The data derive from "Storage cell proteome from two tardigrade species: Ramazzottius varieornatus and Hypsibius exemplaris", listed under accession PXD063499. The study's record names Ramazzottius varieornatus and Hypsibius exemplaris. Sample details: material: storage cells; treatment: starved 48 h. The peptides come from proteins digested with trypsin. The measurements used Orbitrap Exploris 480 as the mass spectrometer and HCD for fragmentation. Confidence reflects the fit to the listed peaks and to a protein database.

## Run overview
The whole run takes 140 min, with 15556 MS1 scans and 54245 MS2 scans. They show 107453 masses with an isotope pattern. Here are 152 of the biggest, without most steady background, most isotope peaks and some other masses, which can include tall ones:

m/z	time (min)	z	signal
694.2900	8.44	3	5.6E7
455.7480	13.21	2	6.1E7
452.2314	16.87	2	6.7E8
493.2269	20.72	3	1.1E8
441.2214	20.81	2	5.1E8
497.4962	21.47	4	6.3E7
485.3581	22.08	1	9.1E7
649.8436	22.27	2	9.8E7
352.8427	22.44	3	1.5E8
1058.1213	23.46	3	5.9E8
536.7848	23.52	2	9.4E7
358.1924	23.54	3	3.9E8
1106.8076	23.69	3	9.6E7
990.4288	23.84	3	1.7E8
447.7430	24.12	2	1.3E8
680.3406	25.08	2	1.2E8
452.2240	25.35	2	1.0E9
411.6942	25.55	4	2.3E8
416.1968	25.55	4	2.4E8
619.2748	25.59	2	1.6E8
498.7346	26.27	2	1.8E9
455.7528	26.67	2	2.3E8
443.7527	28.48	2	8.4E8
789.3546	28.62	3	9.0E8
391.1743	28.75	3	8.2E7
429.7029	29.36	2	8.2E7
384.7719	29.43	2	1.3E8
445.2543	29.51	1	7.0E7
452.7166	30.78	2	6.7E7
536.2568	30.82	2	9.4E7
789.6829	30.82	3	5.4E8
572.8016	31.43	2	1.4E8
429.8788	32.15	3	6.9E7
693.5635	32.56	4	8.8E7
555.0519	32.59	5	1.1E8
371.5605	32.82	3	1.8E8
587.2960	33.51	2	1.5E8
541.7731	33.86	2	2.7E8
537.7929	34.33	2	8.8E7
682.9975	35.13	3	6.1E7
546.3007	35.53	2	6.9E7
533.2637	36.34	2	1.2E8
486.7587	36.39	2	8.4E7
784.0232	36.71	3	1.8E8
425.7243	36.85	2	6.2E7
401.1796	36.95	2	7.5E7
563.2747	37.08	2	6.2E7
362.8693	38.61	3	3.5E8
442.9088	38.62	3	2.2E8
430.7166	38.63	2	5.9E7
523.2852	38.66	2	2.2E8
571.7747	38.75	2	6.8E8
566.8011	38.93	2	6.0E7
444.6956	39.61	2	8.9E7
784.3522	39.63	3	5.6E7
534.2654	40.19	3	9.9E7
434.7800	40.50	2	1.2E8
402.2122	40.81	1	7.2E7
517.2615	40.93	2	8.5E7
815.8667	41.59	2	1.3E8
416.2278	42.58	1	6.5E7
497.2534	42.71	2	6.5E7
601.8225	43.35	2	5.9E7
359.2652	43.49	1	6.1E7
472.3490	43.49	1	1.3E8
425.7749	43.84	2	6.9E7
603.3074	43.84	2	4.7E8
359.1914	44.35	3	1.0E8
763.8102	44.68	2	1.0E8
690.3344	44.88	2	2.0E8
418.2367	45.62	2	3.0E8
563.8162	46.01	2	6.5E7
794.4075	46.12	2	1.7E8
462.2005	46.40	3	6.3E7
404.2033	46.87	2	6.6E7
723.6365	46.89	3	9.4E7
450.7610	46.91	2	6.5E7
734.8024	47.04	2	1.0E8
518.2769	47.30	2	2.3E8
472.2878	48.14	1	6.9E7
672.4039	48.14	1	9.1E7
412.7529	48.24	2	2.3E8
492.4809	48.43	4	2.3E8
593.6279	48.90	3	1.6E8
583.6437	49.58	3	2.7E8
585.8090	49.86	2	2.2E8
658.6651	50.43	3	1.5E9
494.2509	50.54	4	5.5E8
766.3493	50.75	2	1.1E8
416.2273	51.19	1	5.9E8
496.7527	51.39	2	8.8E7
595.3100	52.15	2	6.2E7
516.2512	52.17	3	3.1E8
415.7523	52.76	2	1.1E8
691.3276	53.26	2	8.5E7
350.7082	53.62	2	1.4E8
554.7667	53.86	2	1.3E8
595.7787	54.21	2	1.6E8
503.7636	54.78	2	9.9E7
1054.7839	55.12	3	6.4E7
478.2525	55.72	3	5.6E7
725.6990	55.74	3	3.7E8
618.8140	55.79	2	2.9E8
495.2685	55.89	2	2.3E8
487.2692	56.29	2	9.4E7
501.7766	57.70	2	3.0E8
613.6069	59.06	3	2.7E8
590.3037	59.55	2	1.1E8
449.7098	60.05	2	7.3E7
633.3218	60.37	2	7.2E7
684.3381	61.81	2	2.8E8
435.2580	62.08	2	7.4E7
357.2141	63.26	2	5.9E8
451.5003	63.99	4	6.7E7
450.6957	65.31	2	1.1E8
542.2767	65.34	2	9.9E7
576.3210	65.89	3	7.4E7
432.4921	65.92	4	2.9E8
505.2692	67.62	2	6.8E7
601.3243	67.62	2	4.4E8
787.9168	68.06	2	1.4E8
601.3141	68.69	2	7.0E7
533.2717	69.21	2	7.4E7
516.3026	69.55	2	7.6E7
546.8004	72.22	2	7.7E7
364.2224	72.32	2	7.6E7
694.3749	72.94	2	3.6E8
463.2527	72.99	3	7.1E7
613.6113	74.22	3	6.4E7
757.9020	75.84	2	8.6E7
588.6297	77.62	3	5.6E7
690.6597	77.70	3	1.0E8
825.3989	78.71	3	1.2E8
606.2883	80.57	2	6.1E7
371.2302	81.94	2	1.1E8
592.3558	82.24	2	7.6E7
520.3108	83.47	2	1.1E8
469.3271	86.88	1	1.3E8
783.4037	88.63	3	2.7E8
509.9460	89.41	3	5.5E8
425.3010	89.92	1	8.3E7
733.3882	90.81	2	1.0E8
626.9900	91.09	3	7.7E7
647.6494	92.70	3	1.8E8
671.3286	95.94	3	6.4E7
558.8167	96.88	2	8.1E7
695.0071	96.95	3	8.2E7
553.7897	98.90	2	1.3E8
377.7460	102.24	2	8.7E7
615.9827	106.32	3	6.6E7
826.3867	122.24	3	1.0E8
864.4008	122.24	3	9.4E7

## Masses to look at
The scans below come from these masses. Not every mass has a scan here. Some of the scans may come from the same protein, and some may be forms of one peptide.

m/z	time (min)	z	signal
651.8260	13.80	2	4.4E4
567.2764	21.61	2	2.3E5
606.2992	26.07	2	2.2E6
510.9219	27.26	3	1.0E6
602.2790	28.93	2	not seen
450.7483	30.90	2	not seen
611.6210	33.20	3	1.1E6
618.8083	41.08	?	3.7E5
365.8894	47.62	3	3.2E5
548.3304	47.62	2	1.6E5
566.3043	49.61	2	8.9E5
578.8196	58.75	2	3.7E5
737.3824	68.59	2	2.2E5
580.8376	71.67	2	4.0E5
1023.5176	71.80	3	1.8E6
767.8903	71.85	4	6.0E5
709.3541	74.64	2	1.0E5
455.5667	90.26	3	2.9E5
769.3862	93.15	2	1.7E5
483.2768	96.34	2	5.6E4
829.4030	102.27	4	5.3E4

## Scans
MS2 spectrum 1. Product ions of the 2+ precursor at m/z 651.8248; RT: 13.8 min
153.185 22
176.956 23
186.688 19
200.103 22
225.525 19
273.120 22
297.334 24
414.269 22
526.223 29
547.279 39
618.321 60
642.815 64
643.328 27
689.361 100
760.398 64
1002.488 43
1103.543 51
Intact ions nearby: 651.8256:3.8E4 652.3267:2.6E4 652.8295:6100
Best match: QATGNAAAAGNAGTK
Certainty: 0.90
Other candidates: none in contention
Source protein: Attacin C-terminal domain-containing protein (RvY_18006-1, A0A1D1W471)
Fragment assignments:
b2: 200.103
int(TGN): 273.120
b6-NH3: 526.223
y6: 547.279
y7: 618.321
p-H2O²⁺: 642.815
y8: 689.361
y9: 760.398
y12: 1002.488
y13: 1103.543

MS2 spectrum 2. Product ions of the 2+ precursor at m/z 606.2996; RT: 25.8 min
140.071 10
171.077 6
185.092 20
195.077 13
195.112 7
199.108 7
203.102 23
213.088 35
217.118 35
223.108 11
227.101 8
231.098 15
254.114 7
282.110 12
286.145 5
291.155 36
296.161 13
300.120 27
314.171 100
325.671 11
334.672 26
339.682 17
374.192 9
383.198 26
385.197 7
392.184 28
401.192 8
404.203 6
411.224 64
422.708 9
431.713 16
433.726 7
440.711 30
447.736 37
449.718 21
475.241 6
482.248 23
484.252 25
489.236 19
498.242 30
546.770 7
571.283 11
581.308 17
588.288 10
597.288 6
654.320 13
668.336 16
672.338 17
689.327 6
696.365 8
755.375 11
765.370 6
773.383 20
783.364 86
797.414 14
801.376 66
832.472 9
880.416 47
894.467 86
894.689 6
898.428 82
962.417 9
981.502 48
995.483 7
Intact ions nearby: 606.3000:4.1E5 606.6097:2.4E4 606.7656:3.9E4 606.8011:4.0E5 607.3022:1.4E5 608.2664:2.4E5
Best match: ETSPTREPPPT
Certainty: 0.99
Other candidates: none in contention
Source protein: MATH domain-containing protein (RvY_11908-1, A0A1D1VK29)
Fragment assignments:
int(SP): 185.092
int(PP): 195.112
y2-H2O: 199.108
a2: 203.102
b2-H2O: 213.088
y2: 217.118
int(EP): 227.101
b2: 231.098
y3-H2O: 296.161
b3-H2O: 300.120
y3: 314.171
y6-H2O²⁺: 339.682
b7-H2O²⁺: 392.184
b7²⁺: 401.192
y4: 411.224
b8-H2O²⁺: 440.711
y8²⁺: 447.736
b8²⁺: 449.718
y9-H2O²⁺: 482.248
int(PTRE): 484.252
b9-H2O²⁺: 489.236
b9²⁺: 498.242
b10²⁺: 546.770
int(PTREP): 581.308
p-H2O²⁺: 597.288
b6-H2O: 654.320
b6: 672.338
y6: 696.365
a7: 773.383
b7-H2O: 783.364
y7: 797.414
b7: 801.376
b8-H2O: 880.416
y8: 894.467
b8: 898.428
y9: 981.502
b9: 995.483

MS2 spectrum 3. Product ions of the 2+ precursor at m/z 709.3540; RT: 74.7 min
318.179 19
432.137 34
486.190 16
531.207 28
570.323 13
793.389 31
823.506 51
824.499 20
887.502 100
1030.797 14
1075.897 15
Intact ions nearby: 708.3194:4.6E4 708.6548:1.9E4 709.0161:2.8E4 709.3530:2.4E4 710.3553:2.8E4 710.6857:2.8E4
Best match: DSDNVPM[Oxidation]ILVGNK
Certainty: 0.80
Other candidates: other (0.20)
Source protein: small monomeric GTPase (RvY_19326-1, A0A1D1WA26), if the peptide is right
Fragment assignments:
y3: 318.179
b4: 432.137
b5: 531.207
y8-CH4SO: 823.506
y8: 887.502

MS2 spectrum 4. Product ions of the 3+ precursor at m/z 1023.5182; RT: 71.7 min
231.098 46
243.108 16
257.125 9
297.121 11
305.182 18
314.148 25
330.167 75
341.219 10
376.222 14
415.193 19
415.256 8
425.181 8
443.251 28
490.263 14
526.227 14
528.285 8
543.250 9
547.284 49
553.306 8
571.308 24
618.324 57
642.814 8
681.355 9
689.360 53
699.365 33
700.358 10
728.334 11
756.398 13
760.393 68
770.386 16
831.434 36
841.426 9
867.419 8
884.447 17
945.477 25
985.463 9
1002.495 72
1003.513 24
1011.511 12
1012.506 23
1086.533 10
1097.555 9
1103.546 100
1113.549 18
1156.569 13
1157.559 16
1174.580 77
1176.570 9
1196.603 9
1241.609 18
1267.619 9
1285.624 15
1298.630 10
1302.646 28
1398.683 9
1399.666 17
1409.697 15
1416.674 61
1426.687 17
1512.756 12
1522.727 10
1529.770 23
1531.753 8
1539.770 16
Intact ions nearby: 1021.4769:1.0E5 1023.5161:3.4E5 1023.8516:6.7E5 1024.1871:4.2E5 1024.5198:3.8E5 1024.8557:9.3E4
Compared with scan 1, this peptide measures about 1765.90 Da heavier. Shared peaks include that scan's y6, y7, y8, y9, y12 and y13.
Best match: TEVLQQGQQTQGQILNQATGNAAAAGNAGTK
Certainty: 0.99
Other candidates: none in contention
Source protein: Attacin C-terminal domain-containing protein (RvY_18006-1, A0A1D1W471)
Fragment assignments:
b2: 231.098
int(NQ): 243.108
int(QQ): 257.125
y3: 305.182
int(QQG): 314.148
b3: 330.167
int(VLQ): 341.219
y4: 376.222
int(GQQT): 415.193
a4: 415.256
b4: 443.251
y5: 490.263
y6: 547.284
b5-H2O: 553.306
b5: 571.308
y7: 618.324
y15-H2O²⁺: 642.814
b6-H2O: 681.355
y8: 689.360
b6: 699.365
b7: 756.398
y9: 760.393
y10: 831.434
b8-NH3: 867.419
b8: 884.447
y11: 945.477
y12-NH3: 985.463
y12: 1002.495
b9: 1012.506
y13-NH3: 1086.533
y13: 1103.546
b10: 1113.549
y14-H2O: 1156.569
y14-NH3: 1157.559
y14: 1174.580
y25-H2O²⁺: 1176.570
b11: 1241.609
y15-NH3: 1285.624
b12: 1298.630
y15: 1302.646
y16-H2O: 1398.683
y16-NH3: 1399.666
y16: 1416.674
b13: 1426.687
y17-NH3: 1512.756
y17: 1529.770
b14: 1539.770

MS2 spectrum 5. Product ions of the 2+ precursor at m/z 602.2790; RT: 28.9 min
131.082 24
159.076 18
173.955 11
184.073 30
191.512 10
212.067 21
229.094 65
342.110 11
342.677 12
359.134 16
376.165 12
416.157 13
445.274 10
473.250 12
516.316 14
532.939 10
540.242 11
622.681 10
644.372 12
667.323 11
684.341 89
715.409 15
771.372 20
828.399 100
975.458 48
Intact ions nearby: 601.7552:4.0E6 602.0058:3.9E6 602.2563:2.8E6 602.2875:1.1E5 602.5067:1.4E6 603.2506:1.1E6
Best match: NNFGSPNSPNR
Certainty: 0.99
Other candidates: none in contention
Source protein: Attacin C-terminal domain-containing protein (RvY_18006-1, A0A1D1W471)
Fragment assignments:
b2-NH3: 212.067
b2: 229.094
y6²⁺: 342.677
b3-NH3: 359.134
b3: 376.165
b4-NH3: 416.157
y4: 473.250
y6-NH3: 667.323
y6: 684.341
y7: 771.372
y8: 828.399
y9: 975.458

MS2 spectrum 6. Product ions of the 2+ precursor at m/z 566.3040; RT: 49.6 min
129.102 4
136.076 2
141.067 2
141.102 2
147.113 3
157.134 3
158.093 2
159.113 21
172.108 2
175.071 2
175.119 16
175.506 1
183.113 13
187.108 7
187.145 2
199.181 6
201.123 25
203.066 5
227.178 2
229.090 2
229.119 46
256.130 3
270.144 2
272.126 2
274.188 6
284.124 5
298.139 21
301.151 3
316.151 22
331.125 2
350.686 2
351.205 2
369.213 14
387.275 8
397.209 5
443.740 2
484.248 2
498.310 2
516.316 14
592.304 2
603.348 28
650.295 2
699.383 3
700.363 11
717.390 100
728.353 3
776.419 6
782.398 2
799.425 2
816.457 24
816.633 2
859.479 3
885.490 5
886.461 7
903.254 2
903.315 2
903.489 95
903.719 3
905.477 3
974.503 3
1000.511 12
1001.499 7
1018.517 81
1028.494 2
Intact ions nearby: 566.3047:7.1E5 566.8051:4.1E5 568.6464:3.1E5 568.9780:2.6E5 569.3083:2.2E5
Best match: IDSVNSEIVR
Certainty: 0.99
Other candidates: none in contention
Source protein: Mitochondrial-processing peptidase subunit beta (RvY_10395-1, A0A1D1VCN2)
Fragment assignments:
y1-NH3: 158.093
int(SV-CO): 159.113
int(DS-CO): 175.071
y1: 175.119
int(SV): 187.108
a2: 201.123
int(DS): 203.066
b2: 229.119
y2: 274.188
b3-H2O: 298.139
int(SVN): 301.151
b3: 316.151
int(NSE): 331.125
y6-NH3²⁺: 350.686
y3: 387.275
b4-H2O: 397.209
y8-NH3²⁺: 443.740
y4: 516.316
y5: 603.348
y6-H2O: 699.383
y6-NH3: 700.363
y6: 717.390
y7-NH3: 799.425
y7: 816.457
y8-NH3: 886.461
y8: 903.489
y9-H2O: 1000.511
y9-NH3: 1001.499
y9: 1018.517

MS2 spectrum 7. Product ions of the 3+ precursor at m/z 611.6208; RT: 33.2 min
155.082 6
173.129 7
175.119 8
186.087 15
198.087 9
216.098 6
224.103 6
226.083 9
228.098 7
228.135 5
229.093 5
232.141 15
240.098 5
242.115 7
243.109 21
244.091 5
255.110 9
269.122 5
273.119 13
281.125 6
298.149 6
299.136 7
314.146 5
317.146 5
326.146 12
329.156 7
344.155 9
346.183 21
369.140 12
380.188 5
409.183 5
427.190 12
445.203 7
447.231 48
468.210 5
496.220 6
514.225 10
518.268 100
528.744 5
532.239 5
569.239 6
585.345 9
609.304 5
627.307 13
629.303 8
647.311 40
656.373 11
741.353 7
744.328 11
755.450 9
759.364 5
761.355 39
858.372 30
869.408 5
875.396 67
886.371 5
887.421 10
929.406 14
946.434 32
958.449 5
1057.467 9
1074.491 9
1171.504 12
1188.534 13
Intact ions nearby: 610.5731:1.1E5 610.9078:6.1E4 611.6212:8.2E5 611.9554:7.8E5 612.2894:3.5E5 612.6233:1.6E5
Best match: GAGSATSINQANNEATNGR
Certainty: 0.99
Other candidates: none in contention
Source protein: Attacin C-terminal domain-containing protein (RvY_18006-1, A0A1D1W471)
Fragment assignments:
y1: 175.119
b3: 186.087
int(TN-H2O): 198.087
int(TN): 216.098
int(NE-H2O): 226.083
int(IN): 228.135
int(NN): 229.093
y2: 232.141
int(NQ): 243.109
int(NE): 244.091
b4-H2O: 255.110
b4: 273.119
int(NQA): 314.146
int(GSAT): 317.146
b5-H2O: 326.146
y3-NH3: 329.156
b5: 344.155
y3: 346.183
b6-H2O: 427.190
b6: 445.203
y4: 447.231
b7-H2O: 514.225
y5: 518.268
y10-H2O²⁺: 528.744
b7: 532.239
b8-H2O: 627.307
y6-H2O: 629.303
y6: 647.311
b9-H2O: 741.353
y7-NH3: 744.328
b9: 759.364
y7: 761.355
y8-NH3: 858.372
b10-H2O: 869.408
y8: 875.396
b10: 887.421
y9-NH3: 929.406
y9: 946.434
y10-NH3: 1057.467
y10: 1074.491
y11-NH3: 1171.504
y11: 1188.534

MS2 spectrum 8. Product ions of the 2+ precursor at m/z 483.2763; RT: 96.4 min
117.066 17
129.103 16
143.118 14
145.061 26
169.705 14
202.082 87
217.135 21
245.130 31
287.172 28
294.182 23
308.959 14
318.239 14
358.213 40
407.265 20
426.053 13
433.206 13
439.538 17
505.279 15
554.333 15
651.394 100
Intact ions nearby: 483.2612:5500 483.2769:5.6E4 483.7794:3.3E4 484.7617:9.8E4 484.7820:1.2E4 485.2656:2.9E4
Best match: SGGLPFLFK
Certainty: 0.99
Other candidates: none in contention
Source protein: mannose-6-phosphate isomerase (RvY_13576-1, A0A1D1VQI1)
Fragment assignments:
a2: 117.066
y1-H2O: 129.103
b2: 145.061
b3: 202.082
int(PF-CO): 217.135
int(PF): 245.130
y2: 294.182
int(LPF): 358.213
y3: 407.265
int(PFLF): 505.279
y4: 554.333
y5: 651.394

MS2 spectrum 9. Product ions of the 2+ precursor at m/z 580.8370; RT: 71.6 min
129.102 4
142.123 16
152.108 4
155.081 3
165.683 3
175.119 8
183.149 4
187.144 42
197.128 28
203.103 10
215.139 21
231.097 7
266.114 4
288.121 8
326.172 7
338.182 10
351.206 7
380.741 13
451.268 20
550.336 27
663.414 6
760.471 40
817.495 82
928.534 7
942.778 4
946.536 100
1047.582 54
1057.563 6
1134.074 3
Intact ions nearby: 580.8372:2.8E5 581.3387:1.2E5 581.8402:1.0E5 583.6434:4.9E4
Best match: ITEGPIVIYR
Certainty: 0.99
Other candidates: none in contention
Source protein: mannose-6-phosphate isomerase (RvY_13576-1, A0A1D1VQI1)
Fragment assignments:
int(GP): 155.081
y1: 175.119
a2: 187.144
b2-H2O: 197.128
int(TE-CO): 203.103
b2: 215.139
int(TE): 231.097
int(TEG): 288.121
b3-H2O: 326.172
y2: 338.182
y6²⁺: 380.741
y3: 451.268
y4: 550.336
y5: 663.414
y6: 760.471
y7: 817.495
y8-H2O: 928.534
y8: 946.536
y9: 1047.582

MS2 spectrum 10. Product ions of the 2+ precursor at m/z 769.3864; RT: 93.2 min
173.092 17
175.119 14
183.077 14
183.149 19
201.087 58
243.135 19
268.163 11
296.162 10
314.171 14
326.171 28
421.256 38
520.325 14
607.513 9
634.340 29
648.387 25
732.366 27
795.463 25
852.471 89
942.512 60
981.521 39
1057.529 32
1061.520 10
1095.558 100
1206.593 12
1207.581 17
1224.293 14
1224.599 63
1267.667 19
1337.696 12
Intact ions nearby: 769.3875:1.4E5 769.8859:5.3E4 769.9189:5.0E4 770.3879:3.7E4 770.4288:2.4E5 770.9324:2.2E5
Best match: EALENEGFQVFVR
Certainty: 0.99
Other candidates: none in contention
Source protein: CYTH domain-containing protein (RvY_08168-1, A0A1D1VAL8)
Fragment assignments:
a2: 173.092
y1: 175.119
b2-H2O: 183.077
b2: 201.087
int(LE): 243.135
b3-H2O: 296.162
b3: 314.171
y3: 421.256
y4: 520.325
y5: 648.387
y7: 852.471
y8: 981.521
y9: 1095.558
y10-H2O: 1206.593
y10-NH3: 1207.581
y10: 1224.599
y11: 1337.696

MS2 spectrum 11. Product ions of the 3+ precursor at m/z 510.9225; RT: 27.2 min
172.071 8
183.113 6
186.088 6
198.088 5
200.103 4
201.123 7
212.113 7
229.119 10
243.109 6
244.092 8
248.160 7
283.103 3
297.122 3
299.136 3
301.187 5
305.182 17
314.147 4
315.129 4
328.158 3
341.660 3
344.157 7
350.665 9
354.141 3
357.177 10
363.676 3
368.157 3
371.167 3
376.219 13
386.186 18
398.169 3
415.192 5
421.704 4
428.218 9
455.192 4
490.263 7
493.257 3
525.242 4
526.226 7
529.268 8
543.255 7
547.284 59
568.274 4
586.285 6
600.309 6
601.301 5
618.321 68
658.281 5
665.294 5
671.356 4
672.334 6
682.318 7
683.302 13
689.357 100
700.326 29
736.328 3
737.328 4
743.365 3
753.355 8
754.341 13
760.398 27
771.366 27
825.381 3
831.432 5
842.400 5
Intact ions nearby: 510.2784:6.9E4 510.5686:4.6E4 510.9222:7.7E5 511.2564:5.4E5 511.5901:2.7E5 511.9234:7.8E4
Against scan 1, the neutral mass is about 228.11 Da heavier. The peaks in common include scan 1's y6, y7, y8 and y9. Moved by the same mass: scan 1's b2 to 428.218 (b4 here).
Best match: LDQATGNAAAAGNAGTK
Certainty: 0.99
Other candidates: none in contention
Source protein: Attacin C-terminal domain-containing protein (RvY_18006-1, A0A1D1W471)
Fragment assignments:
int(GN): 172.071
int(NA): 186.088
int(QA): 200.103
a2: 201.123
b2: 229.119
int(GNA): 243.109
int(DQ): 244.092
y2: 248.160
y3: 305.182
int(GNAA): 314.147
int(DQA): 315.129
int(ATGN): 344.157
b3: 357.177
y4: 376.219
b4: 428.218
y5: 490.263
b5: 529.268
y6: 547.284
b6-H2O: 568.274
b6: 586.285
y7-H2O: 600.309
y7-NH3: 601.301
y7: 618.321
y8-H2O: 671.356
y8-NH3: 672.334
b7-H2O: 682.318
b7-NH3: 683.302
y8: 689.357
b7: 700.326
y9-NH3: 743.365
b8-H2O: 753.355
b8-NH3: 754.341
y9: 760.398
b8: 771.366
b9-NH3: 825.381
y10: 831.432
b9: 842.400

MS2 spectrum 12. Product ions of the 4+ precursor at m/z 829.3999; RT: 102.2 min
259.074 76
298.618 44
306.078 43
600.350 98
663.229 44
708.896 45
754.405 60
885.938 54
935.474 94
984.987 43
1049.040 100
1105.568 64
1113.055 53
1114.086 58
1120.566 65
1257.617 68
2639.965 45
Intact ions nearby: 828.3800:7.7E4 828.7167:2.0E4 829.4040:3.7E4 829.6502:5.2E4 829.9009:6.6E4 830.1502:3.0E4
Best match: EM[Oxidation]QEVETNLQEVVFDHLHASAYQGTPLGR
Certainty: 0.60
Other candidates: other (0.40)
Source protein: Mitochondrial-processing peptidase subunit beta (RvY_10395-1, A0A1D1VCN2), if the peptide is right
Fragment assignments:
b2-H2O: 259.074
y6: 600.350
y14²⁺: 754.405
y19²⁺: 1049.040
y20²⁺: 1113.055
y11: 1120.566
y12: 1257.617

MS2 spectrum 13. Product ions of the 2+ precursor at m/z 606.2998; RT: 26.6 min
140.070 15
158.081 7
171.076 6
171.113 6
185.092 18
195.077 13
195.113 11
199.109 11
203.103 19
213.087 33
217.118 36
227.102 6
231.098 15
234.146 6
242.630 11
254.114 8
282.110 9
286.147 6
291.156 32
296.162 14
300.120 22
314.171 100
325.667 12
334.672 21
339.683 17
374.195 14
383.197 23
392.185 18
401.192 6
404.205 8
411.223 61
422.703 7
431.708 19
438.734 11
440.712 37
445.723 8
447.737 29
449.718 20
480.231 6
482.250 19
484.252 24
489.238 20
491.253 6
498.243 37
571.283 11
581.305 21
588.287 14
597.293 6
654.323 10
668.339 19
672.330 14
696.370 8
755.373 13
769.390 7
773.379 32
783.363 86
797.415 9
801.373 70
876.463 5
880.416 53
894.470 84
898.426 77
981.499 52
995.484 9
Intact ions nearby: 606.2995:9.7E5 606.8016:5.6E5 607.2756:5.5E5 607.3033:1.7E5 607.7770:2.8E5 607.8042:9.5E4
Same precursor as scan 2. Recurring here: that scan's y2, y3, y4, y6, y7, y8, y8²⁺ and y9.
Best match: ETSPTREPPPT
Certainty: 0.99
Other candidates: none in contention
Source protein: MATH domain-containing protein (RvY_11908-1, A0A1D1VK29)
Fragment assignments:
int(SP): 185.092
int(PP): 195.113
y2-H2O: 199.109
a2: 203.103
b2-H2O: 213.087
y2: 217.118
int(EP): 227.102
b2: 231.098
y3-H2O: 296.162
b3-H2O: 300.120
y3: 314.171
y6-H2O²⁺: 339.683
b7-H2O²⁺: 392.185
b7²⁺: 401.192
y4: 411.223
y8-H2O²⁺: 438.734
b8-H2O²⁺: 440.712
y8²⁺: 447.737
b8²⁺: 449.718
y9-H2O²⁺: 482.250
int(PTRE): 484.252
b9-H2O²⁺: 489.238
y9²⁺: 491.253
b9²⁺: 498.243
int(PTREP): 581.305
p-H2O²⁺: 597.293
b6-H2O: 654.323
b6: 672.330
y6: 696.370
a7: 773.379
b7-H2O: 783.363
y7: 797.415
b7: 801.373
y8-H2O: 876.463
b8-H2O: 880.416
y8: 894.470
b8: 898.426
y9: 981.499
b9: 995.484

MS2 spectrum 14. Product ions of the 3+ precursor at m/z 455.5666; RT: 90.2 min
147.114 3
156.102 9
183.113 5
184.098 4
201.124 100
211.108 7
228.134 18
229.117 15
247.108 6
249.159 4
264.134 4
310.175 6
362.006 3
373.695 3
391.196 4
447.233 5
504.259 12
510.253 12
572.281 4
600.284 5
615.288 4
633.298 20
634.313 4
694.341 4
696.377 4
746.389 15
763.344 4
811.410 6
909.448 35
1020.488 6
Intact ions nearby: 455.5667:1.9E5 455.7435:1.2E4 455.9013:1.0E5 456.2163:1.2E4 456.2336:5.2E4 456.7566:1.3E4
Best match: DIVQYIEGHYK
Certainty: 0.99
Other candidates: none in contention
Source protein: Mitochondrial-processing peptidase subunit beta (RvY_10395-1, A0A1D1VCN2)
Fragment assignments:
y1: 147.114
a2: 201.124
b2-H2O: 211.108
int(VQ): 228.134
b2: 229.117
y2: 310.175
y6²⁺: 373.695
int(VQY): 391.196
y3: 447.233
y4: 504.259
y8-H2O²⁺: 510.253
y5-H2O: 615.288
y5: 633.298
y6: 746.389
y7: 909.448
y8-NH3: 1020.488

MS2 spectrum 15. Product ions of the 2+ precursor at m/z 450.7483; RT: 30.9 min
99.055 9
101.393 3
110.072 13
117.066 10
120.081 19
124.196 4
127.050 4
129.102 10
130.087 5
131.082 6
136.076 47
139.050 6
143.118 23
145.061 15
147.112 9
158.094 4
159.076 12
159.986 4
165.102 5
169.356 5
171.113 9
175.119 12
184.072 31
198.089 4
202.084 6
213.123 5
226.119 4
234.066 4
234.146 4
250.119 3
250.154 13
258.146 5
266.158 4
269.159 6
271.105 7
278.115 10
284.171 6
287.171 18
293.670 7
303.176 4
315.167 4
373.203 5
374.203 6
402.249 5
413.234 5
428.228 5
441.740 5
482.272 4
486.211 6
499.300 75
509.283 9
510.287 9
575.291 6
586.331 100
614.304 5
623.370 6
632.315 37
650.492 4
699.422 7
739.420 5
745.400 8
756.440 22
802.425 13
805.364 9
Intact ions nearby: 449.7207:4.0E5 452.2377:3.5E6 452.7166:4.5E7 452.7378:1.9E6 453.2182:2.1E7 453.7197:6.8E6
Best match: GSGLSPVQR
Certainty: 0.99
Other candidates: none in contention
Source protein: Attacin C-terminal domain-containing protein (RvY_18006-1, A0A1D1W471)
Fragment assignments:
a2: 117.066
b2-H2O: 127.050
int(GL-CO): 143.118
b2: 145.061
y1-NH3: 158.094
int(GL): 171.113
y1: 175.119
b3-H2O: 184.072
b3: 202.084
y4²⁺: 250.154
int(SGL): 258.146
a4: 287.171
y5²⁺: 293.670
y2: 303.176
b4: 315.167
y3: 402.249
y8-H2O²⁺: 413.234
p-H2O²⁺: 441.740
y4-NH3: 482.272
y4: 499.300
y5: 586.331
y6: 699.422
y7-NH3: 739.420
y7: 756.440

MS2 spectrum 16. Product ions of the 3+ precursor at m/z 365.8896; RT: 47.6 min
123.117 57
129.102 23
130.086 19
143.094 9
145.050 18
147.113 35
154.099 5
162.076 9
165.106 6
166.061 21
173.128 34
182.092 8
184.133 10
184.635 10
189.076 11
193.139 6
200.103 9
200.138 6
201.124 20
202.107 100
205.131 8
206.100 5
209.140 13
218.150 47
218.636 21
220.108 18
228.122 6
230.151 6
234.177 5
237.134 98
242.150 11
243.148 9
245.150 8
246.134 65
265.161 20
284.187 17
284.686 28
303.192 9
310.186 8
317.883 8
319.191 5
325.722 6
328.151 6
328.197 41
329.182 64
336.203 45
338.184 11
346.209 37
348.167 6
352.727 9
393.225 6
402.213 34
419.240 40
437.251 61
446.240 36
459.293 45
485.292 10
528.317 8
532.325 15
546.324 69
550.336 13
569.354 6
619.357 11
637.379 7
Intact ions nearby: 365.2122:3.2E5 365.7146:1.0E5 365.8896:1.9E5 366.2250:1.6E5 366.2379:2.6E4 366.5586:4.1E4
Best match: VHVTLSLQAK
Certainty: 0.99
Other candidates: none in contention
Source protein: MATH domain-containing protein (RvY_11908-1, A0A1D1VK29)
Fragment assignments:
y1-H2O: 129.102
y1-NH3: 130.086
y1: 147.113
int(QA): 200.103
y2-H2O: 200.138
y2-NH3: 201.124
a2: 209.140
y2: 218.150
y4²⁺: 230.151
b2: 237.134
int(LQ): 242.150
b6-H2O²⁺: 310.186
b6²⁺: 319.191
y3-H2O: 328.197
y3-NH3: 329.182
b3: 336.203
int(HVT): 338.184
y3: 346.209
b4-H2O: 419.240
b4: 437.251
y4: 459.293
y5-H2O: 528.317
b5-H2O: 532.325
y5: 546.324
b5: 550.336
b6-H2O: 619.357

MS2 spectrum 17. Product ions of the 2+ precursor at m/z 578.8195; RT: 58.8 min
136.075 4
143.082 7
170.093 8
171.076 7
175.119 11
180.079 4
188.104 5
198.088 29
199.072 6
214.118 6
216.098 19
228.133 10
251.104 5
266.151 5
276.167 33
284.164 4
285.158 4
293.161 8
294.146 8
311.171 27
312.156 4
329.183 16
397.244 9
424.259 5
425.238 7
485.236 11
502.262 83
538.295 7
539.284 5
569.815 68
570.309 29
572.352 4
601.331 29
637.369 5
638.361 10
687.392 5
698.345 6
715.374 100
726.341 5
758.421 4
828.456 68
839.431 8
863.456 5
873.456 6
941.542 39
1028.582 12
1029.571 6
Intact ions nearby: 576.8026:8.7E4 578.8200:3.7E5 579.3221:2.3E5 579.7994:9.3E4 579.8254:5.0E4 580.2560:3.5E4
Best match: QSIINVPETR
Certainty: 0.50
Other candidates: QSILNVPETR (0.50)
Source protein: Mitochondrial-processing peptidase subunit beta (RvY_10395-1, A0A1D1VCN2)
Fragment assignments under the best match:
y1: 175.119
a2: 188.104
b2-H2O: 198.088
b2-NH3: 199.072
int(NV): 214.118
b2: 216.098
int(IN): 228.133
y2: 276.167
b3-H2O: 311.171
b3-NH3: 312.156
b3: 329.183
b4-H2O: 424.259
b4-NH3: 425.238
y4-NH3: 485.236
y4: 502.262
b5-H2O: 538.295
b5-NH3: 539.284
p-H2O²⁺: 569.815
p-NH3²⁺: 570.309
y5: 601.331
b6-H2O: 637.369
y6-NH3: 698.345
y6: 715.374
y7: 828.456
b8-H2O: 863.456
y8: 941.542
y9: 1028.582

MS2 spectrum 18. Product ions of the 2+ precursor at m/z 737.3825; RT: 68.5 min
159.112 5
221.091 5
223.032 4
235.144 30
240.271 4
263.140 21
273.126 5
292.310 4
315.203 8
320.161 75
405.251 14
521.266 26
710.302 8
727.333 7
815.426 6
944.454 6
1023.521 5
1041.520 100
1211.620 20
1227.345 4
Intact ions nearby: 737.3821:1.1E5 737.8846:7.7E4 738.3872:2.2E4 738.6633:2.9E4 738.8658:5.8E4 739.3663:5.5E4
Best match: VYGLPENEGSLPAK
Certainty: 0.90
Other candidates: none in contention
Source protein: CYTH domain-containing protein (RvY_08168-1, A0A1D1VAL8)
Fragment assignments:
int(YG): 221.091
a2: 235.144
b2: 263.140
y3: 315.203
b3: 320.161
y10²⁺: 521.266
y8: 815.426
y10-H2O: 1023.521
y10: 1041.520
y12: 1211.620

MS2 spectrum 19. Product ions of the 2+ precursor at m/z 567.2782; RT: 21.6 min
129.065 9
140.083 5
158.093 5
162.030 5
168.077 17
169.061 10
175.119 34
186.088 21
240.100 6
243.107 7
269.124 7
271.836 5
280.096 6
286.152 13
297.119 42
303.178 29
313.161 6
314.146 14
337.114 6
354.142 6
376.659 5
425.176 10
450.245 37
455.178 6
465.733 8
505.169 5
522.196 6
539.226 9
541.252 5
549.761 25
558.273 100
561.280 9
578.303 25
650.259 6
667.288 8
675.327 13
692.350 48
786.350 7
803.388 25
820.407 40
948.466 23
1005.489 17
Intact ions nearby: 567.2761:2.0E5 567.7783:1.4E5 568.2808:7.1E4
Best match: QGQQNQFQR
Certainty: 0.99
Other candidates: none in contention
Source protein: Attacin C-terminal domain-containing protein (RvY_18006-1, A0A1D1W471)
Fragment assignments:
a2: 158.093
b2-H2O: 168.077
b2-NH3: 169.061
y1: 175.119
b2: 186.088
int(QN): 243.107
a3: 286.152
b3-NH3: 297.119
y2: 303.178
b3: 314.146
b4-NH3: 425.176
y3: 450.245
b5-NH3: 539.226
p-H2O²⁺: 558.273
y4-NH3: 561.280
y4: 578.303
y5-NH3: 675.327
y5: 692.350
y6-NH3: 803.388
y6: 820.407
y7: 948.466
y8: 1005.489

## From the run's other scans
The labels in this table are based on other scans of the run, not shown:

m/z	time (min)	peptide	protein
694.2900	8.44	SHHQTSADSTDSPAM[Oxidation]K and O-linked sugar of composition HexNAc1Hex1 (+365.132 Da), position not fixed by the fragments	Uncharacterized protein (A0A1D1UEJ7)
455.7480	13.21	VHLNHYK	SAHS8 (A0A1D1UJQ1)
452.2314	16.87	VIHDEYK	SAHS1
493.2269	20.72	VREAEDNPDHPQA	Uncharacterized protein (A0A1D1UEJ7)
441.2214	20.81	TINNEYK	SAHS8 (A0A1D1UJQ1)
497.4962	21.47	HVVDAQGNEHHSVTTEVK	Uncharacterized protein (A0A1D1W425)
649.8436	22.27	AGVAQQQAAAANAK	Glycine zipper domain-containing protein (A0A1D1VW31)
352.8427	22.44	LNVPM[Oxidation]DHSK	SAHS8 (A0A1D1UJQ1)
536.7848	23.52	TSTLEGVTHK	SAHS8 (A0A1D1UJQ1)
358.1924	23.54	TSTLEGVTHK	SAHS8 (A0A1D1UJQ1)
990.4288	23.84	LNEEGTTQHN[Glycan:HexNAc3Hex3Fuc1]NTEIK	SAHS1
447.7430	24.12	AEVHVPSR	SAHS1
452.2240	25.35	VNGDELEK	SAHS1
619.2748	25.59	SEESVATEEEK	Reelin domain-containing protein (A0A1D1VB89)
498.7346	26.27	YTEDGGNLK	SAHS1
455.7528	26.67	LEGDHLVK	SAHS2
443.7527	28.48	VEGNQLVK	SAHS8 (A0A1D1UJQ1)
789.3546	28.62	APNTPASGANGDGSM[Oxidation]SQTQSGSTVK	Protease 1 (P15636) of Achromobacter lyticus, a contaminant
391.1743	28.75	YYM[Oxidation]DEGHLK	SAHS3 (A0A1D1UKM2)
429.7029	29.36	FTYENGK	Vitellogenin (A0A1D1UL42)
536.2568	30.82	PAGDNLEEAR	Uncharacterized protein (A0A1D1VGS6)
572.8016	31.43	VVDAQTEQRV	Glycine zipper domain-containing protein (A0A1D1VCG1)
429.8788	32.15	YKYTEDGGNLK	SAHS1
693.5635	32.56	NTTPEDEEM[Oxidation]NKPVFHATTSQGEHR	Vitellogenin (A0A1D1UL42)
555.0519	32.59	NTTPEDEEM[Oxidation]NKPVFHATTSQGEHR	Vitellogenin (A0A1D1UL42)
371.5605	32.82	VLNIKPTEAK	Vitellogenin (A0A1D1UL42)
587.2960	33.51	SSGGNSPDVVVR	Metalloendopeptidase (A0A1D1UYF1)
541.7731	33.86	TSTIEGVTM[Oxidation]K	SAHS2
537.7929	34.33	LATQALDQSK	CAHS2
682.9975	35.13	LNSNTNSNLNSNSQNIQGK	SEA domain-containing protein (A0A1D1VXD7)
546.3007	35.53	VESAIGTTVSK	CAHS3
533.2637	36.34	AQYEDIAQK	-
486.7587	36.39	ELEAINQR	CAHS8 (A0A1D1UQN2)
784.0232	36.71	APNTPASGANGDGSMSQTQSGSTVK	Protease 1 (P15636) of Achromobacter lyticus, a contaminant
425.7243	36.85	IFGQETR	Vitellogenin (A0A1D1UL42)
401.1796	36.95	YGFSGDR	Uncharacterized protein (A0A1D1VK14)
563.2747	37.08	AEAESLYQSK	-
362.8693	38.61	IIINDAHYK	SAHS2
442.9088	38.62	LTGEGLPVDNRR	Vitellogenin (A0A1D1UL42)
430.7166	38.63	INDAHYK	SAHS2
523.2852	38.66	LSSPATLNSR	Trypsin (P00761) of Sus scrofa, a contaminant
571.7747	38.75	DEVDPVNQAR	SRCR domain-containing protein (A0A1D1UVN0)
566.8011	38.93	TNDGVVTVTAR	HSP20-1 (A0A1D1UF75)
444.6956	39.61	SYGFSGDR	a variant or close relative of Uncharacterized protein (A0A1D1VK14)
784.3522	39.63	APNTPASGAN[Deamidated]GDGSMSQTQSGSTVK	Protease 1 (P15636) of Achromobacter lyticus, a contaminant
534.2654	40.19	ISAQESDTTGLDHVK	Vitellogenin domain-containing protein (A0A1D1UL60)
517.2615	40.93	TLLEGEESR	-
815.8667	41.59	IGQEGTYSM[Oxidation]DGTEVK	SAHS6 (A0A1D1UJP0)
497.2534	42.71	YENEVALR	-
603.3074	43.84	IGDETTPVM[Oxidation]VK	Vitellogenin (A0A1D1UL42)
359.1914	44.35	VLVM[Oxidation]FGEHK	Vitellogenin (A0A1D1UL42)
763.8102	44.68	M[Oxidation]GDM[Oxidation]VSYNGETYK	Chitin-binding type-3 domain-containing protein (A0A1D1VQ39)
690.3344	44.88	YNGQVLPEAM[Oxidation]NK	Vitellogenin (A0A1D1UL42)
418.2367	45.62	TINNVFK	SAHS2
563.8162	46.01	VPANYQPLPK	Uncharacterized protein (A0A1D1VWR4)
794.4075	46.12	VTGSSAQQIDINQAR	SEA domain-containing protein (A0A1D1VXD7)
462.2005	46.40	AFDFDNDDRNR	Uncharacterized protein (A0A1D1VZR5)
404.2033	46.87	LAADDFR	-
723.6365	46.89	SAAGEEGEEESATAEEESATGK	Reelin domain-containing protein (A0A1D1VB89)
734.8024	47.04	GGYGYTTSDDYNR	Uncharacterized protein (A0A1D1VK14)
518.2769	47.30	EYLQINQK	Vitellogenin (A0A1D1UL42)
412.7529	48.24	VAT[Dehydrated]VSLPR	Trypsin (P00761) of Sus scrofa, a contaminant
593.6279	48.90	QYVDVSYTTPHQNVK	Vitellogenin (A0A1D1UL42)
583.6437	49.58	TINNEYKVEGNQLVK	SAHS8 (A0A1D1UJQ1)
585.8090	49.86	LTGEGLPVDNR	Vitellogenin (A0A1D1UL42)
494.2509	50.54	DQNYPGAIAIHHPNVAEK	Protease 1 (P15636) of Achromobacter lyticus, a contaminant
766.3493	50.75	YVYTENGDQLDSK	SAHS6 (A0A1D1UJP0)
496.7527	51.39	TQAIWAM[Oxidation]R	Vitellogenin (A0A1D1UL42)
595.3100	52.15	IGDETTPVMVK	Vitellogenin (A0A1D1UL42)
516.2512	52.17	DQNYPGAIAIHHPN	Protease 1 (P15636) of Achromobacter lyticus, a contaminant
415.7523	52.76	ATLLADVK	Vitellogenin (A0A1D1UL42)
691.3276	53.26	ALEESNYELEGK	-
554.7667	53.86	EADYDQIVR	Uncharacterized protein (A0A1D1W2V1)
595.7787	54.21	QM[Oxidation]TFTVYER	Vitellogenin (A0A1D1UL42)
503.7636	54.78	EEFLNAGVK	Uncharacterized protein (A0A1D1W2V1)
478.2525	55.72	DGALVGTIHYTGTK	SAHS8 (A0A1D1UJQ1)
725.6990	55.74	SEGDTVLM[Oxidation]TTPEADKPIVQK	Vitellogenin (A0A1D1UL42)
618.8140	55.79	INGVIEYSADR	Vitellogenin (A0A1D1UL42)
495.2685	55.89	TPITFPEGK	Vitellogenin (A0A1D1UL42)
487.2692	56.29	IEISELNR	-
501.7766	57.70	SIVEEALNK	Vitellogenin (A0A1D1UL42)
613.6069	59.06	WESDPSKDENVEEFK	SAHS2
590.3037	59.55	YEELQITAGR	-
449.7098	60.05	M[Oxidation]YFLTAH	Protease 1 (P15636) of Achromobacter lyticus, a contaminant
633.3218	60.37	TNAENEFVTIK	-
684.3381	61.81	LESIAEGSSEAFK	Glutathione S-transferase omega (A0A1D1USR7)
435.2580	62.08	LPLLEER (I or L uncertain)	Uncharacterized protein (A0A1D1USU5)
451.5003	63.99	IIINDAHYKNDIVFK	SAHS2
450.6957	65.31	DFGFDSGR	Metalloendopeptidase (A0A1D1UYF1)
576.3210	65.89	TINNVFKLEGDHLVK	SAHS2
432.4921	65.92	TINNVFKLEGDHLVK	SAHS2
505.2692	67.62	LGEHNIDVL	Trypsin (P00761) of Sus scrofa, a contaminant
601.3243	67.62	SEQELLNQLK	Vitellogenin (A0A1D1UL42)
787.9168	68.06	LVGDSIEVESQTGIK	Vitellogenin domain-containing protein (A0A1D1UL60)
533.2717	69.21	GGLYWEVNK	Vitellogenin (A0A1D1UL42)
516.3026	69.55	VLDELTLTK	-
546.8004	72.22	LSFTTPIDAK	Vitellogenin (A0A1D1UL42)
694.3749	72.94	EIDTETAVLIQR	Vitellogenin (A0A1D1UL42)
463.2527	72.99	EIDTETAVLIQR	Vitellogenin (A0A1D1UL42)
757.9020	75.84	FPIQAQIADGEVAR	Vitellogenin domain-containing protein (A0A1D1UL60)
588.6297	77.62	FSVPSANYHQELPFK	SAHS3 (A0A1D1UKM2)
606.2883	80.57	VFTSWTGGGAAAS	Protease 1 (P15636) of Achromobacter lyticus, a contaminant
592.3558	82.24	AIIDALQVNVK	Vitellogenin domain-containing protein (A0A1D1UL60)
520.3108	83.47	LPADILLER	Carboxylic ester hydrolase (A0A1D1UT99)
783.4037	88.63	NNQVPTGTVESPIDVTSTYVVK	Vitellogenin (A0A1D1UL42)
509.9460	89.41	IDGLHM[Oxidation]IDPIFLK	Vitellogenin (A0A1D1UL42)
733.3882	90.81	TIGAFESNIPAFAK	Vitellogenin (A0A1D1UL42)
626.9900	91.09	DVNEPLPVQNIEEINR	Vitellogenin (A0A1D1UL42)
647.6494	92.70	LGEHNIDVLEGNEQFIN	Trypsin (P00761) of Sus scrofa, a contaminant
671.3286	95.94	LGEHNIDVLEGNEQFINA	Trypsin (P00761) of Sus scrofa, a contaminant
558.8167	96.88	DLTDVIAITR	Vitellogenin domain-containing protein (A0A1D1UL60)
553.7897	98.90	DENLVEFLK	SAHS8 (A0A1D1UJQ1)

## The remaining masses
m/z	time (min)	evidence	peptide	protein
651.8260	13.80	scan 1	QATGNAAAAGNAGTK	Attacin C-terminal domain-containing protein (A0A1D1W471)
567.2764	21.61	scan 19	QGQQNQFQR	Attacin C-terminal domain-containing protein (A0A1D1W471)
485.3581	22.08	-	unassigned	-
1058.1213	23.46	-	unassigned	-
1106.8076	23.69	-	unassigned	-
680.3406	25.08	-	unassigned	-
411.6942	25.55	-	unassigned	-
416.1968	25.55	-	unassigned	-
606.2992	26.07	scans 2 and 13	ETSPTREPPPT	MATH domain-containing protein (A0A1D1VK29)
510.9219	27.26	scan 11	LDQATGNAAAAGNAGTK	Attacin C-terminal domain-containing protein (A0A1D1W471)
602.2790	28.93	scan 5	NNFGSPNSPNR	Attacin C-terminal domain-containing protein (A0A1D1W471)
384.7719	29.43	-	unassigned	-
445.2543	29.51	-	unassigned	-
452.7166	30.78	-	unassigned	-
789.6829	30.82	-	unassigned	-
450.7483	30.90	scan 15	GSGLSPVQR	Attacin C-terminal domain-containing protein (A0A1D1W471)
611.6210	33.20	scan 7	GAGSATSINQANNEATNGR	Attacin C-terminal domain-containing protein (A0A1D1W471)
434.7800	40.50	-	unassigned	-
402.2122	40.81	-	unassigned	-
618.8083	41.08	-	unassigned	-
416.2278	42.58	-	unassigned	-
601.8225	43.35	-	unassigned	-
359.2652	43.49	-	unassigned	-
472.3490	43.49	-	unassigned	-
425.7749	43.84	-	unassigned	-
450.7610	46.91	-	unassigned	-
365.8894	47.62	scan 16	VHVTLSLQAK	MATH domain-containing protein (A0A1D1VK29)
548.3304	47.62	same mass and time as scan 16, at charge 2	VHVTLSLQAK	MATH domain-containing protein (A0A1D1VK29)
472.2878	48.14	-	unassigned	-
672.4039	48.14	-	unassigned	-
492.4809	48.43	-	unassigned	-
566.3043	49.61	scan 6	IDSVNSEIVR	Mitochondrial-processing peptidase subunit beta (A0A1D1VCN2)
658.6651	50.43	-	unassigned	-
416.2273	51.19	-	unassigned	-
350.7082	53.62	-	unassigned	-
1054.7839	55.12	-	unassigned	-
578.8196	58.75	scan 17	QSIINVPETR (I or L uncertain)	Mitochondrial-processing peptidase subunit beta (A0A1D1VCN2)
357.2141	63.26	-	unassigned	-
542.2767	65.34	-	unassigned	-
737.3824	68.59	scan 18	VYGLPENEGSLPAK	CYTH domain-containing protein (A0A1D1VAL8)
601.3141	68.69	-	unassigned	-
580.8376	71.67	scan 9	ITEGPIVIYR	mannose-6-phosphate isomerase (A0A1D1VQI1)
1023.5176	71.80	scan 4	TEVLQQGQQTQGQILNQATGNAAAAGNAGTK	Attacin C-terminal domain-containing protein (A0A1D1W471)
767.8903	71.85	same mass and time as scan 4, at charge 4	TEVLQQGQQTQGQILNQATGNAAAAGNAGTK	Attacin C-terminal domain-containing protein (A0A1D1W471)
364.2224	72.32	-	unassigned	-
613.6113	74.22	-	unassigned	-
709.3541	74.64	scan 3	DSDNVPM[Oxidation]ILVGNK (uncertain)	small monomeric GTPase (A0A1D1WA26), if the peptide is right
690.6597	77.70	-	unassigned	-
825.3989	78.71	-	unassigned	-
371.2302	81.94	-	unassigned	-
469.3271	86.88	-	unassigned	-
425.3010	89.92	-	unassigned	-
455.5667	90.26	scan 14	DIVQYIEGHYK	Mitochondrial-processing peptidase subunit beta (A0A1D1VCN2)
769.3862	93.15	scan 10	EALENEGFQVFVR	CYTH domain-containing protein (A0A1D1VAL8)
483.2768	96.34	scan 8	SGGLPFLFK	mannose-6-phosphate isomerase (A0A1D1VQI1)
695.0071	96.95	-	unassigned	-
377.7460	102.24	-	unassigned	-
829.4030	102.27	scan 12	EM[Oxidation]QEVETNLQEVVFDHLHASAYQGTPLGR (uncertain)	Mitochondrial-processing peptidase subunit beta (A0A1D1VCN2), if the peptide is right
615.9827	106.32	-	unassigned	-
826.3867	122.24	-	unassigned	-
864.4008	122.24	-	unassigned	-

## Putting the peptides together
- Scans 1, 4, 5, 7, 11, 15 and 19: 7 peptides of Attacin C-terminal domain-containing protein (RvY_18006-1, A0A1D1W471). These scans cover residues 103-113, 120-150, 220-228 and 234-278 of its 371 residues.
- Scans 2, 13 and 16: 2 peptides of MATH domain-containing protein (RvY_11908-1, A0A1D1VK29). These scans cover residues 125-134 and 222-232 of its 232 residues.
- Scans 6, 14 and 17: 3 peptides of Mitochondrial-processing peptidase subunit beta (RvY_10395-1, A0A1D1VCN2). These scans cover residues 36-45, 211-221 and 428-437 of its 475 residues. Scan 12 may belong here too.
- Scans 8 and 9: 2 peptides of mannose-6-phosphate isomerase (RvY_13576-1, A0A1D1VQI1). These scans cover residues 153-161 and 467-476 of its 481 residues.
- Scans 10 and 18: 2 peptides of CYTH domain-containing protein (RvY_08168-1, A0A1D1VAL8). These scans cover residues 122-134 and 141-154 of its 209 residues.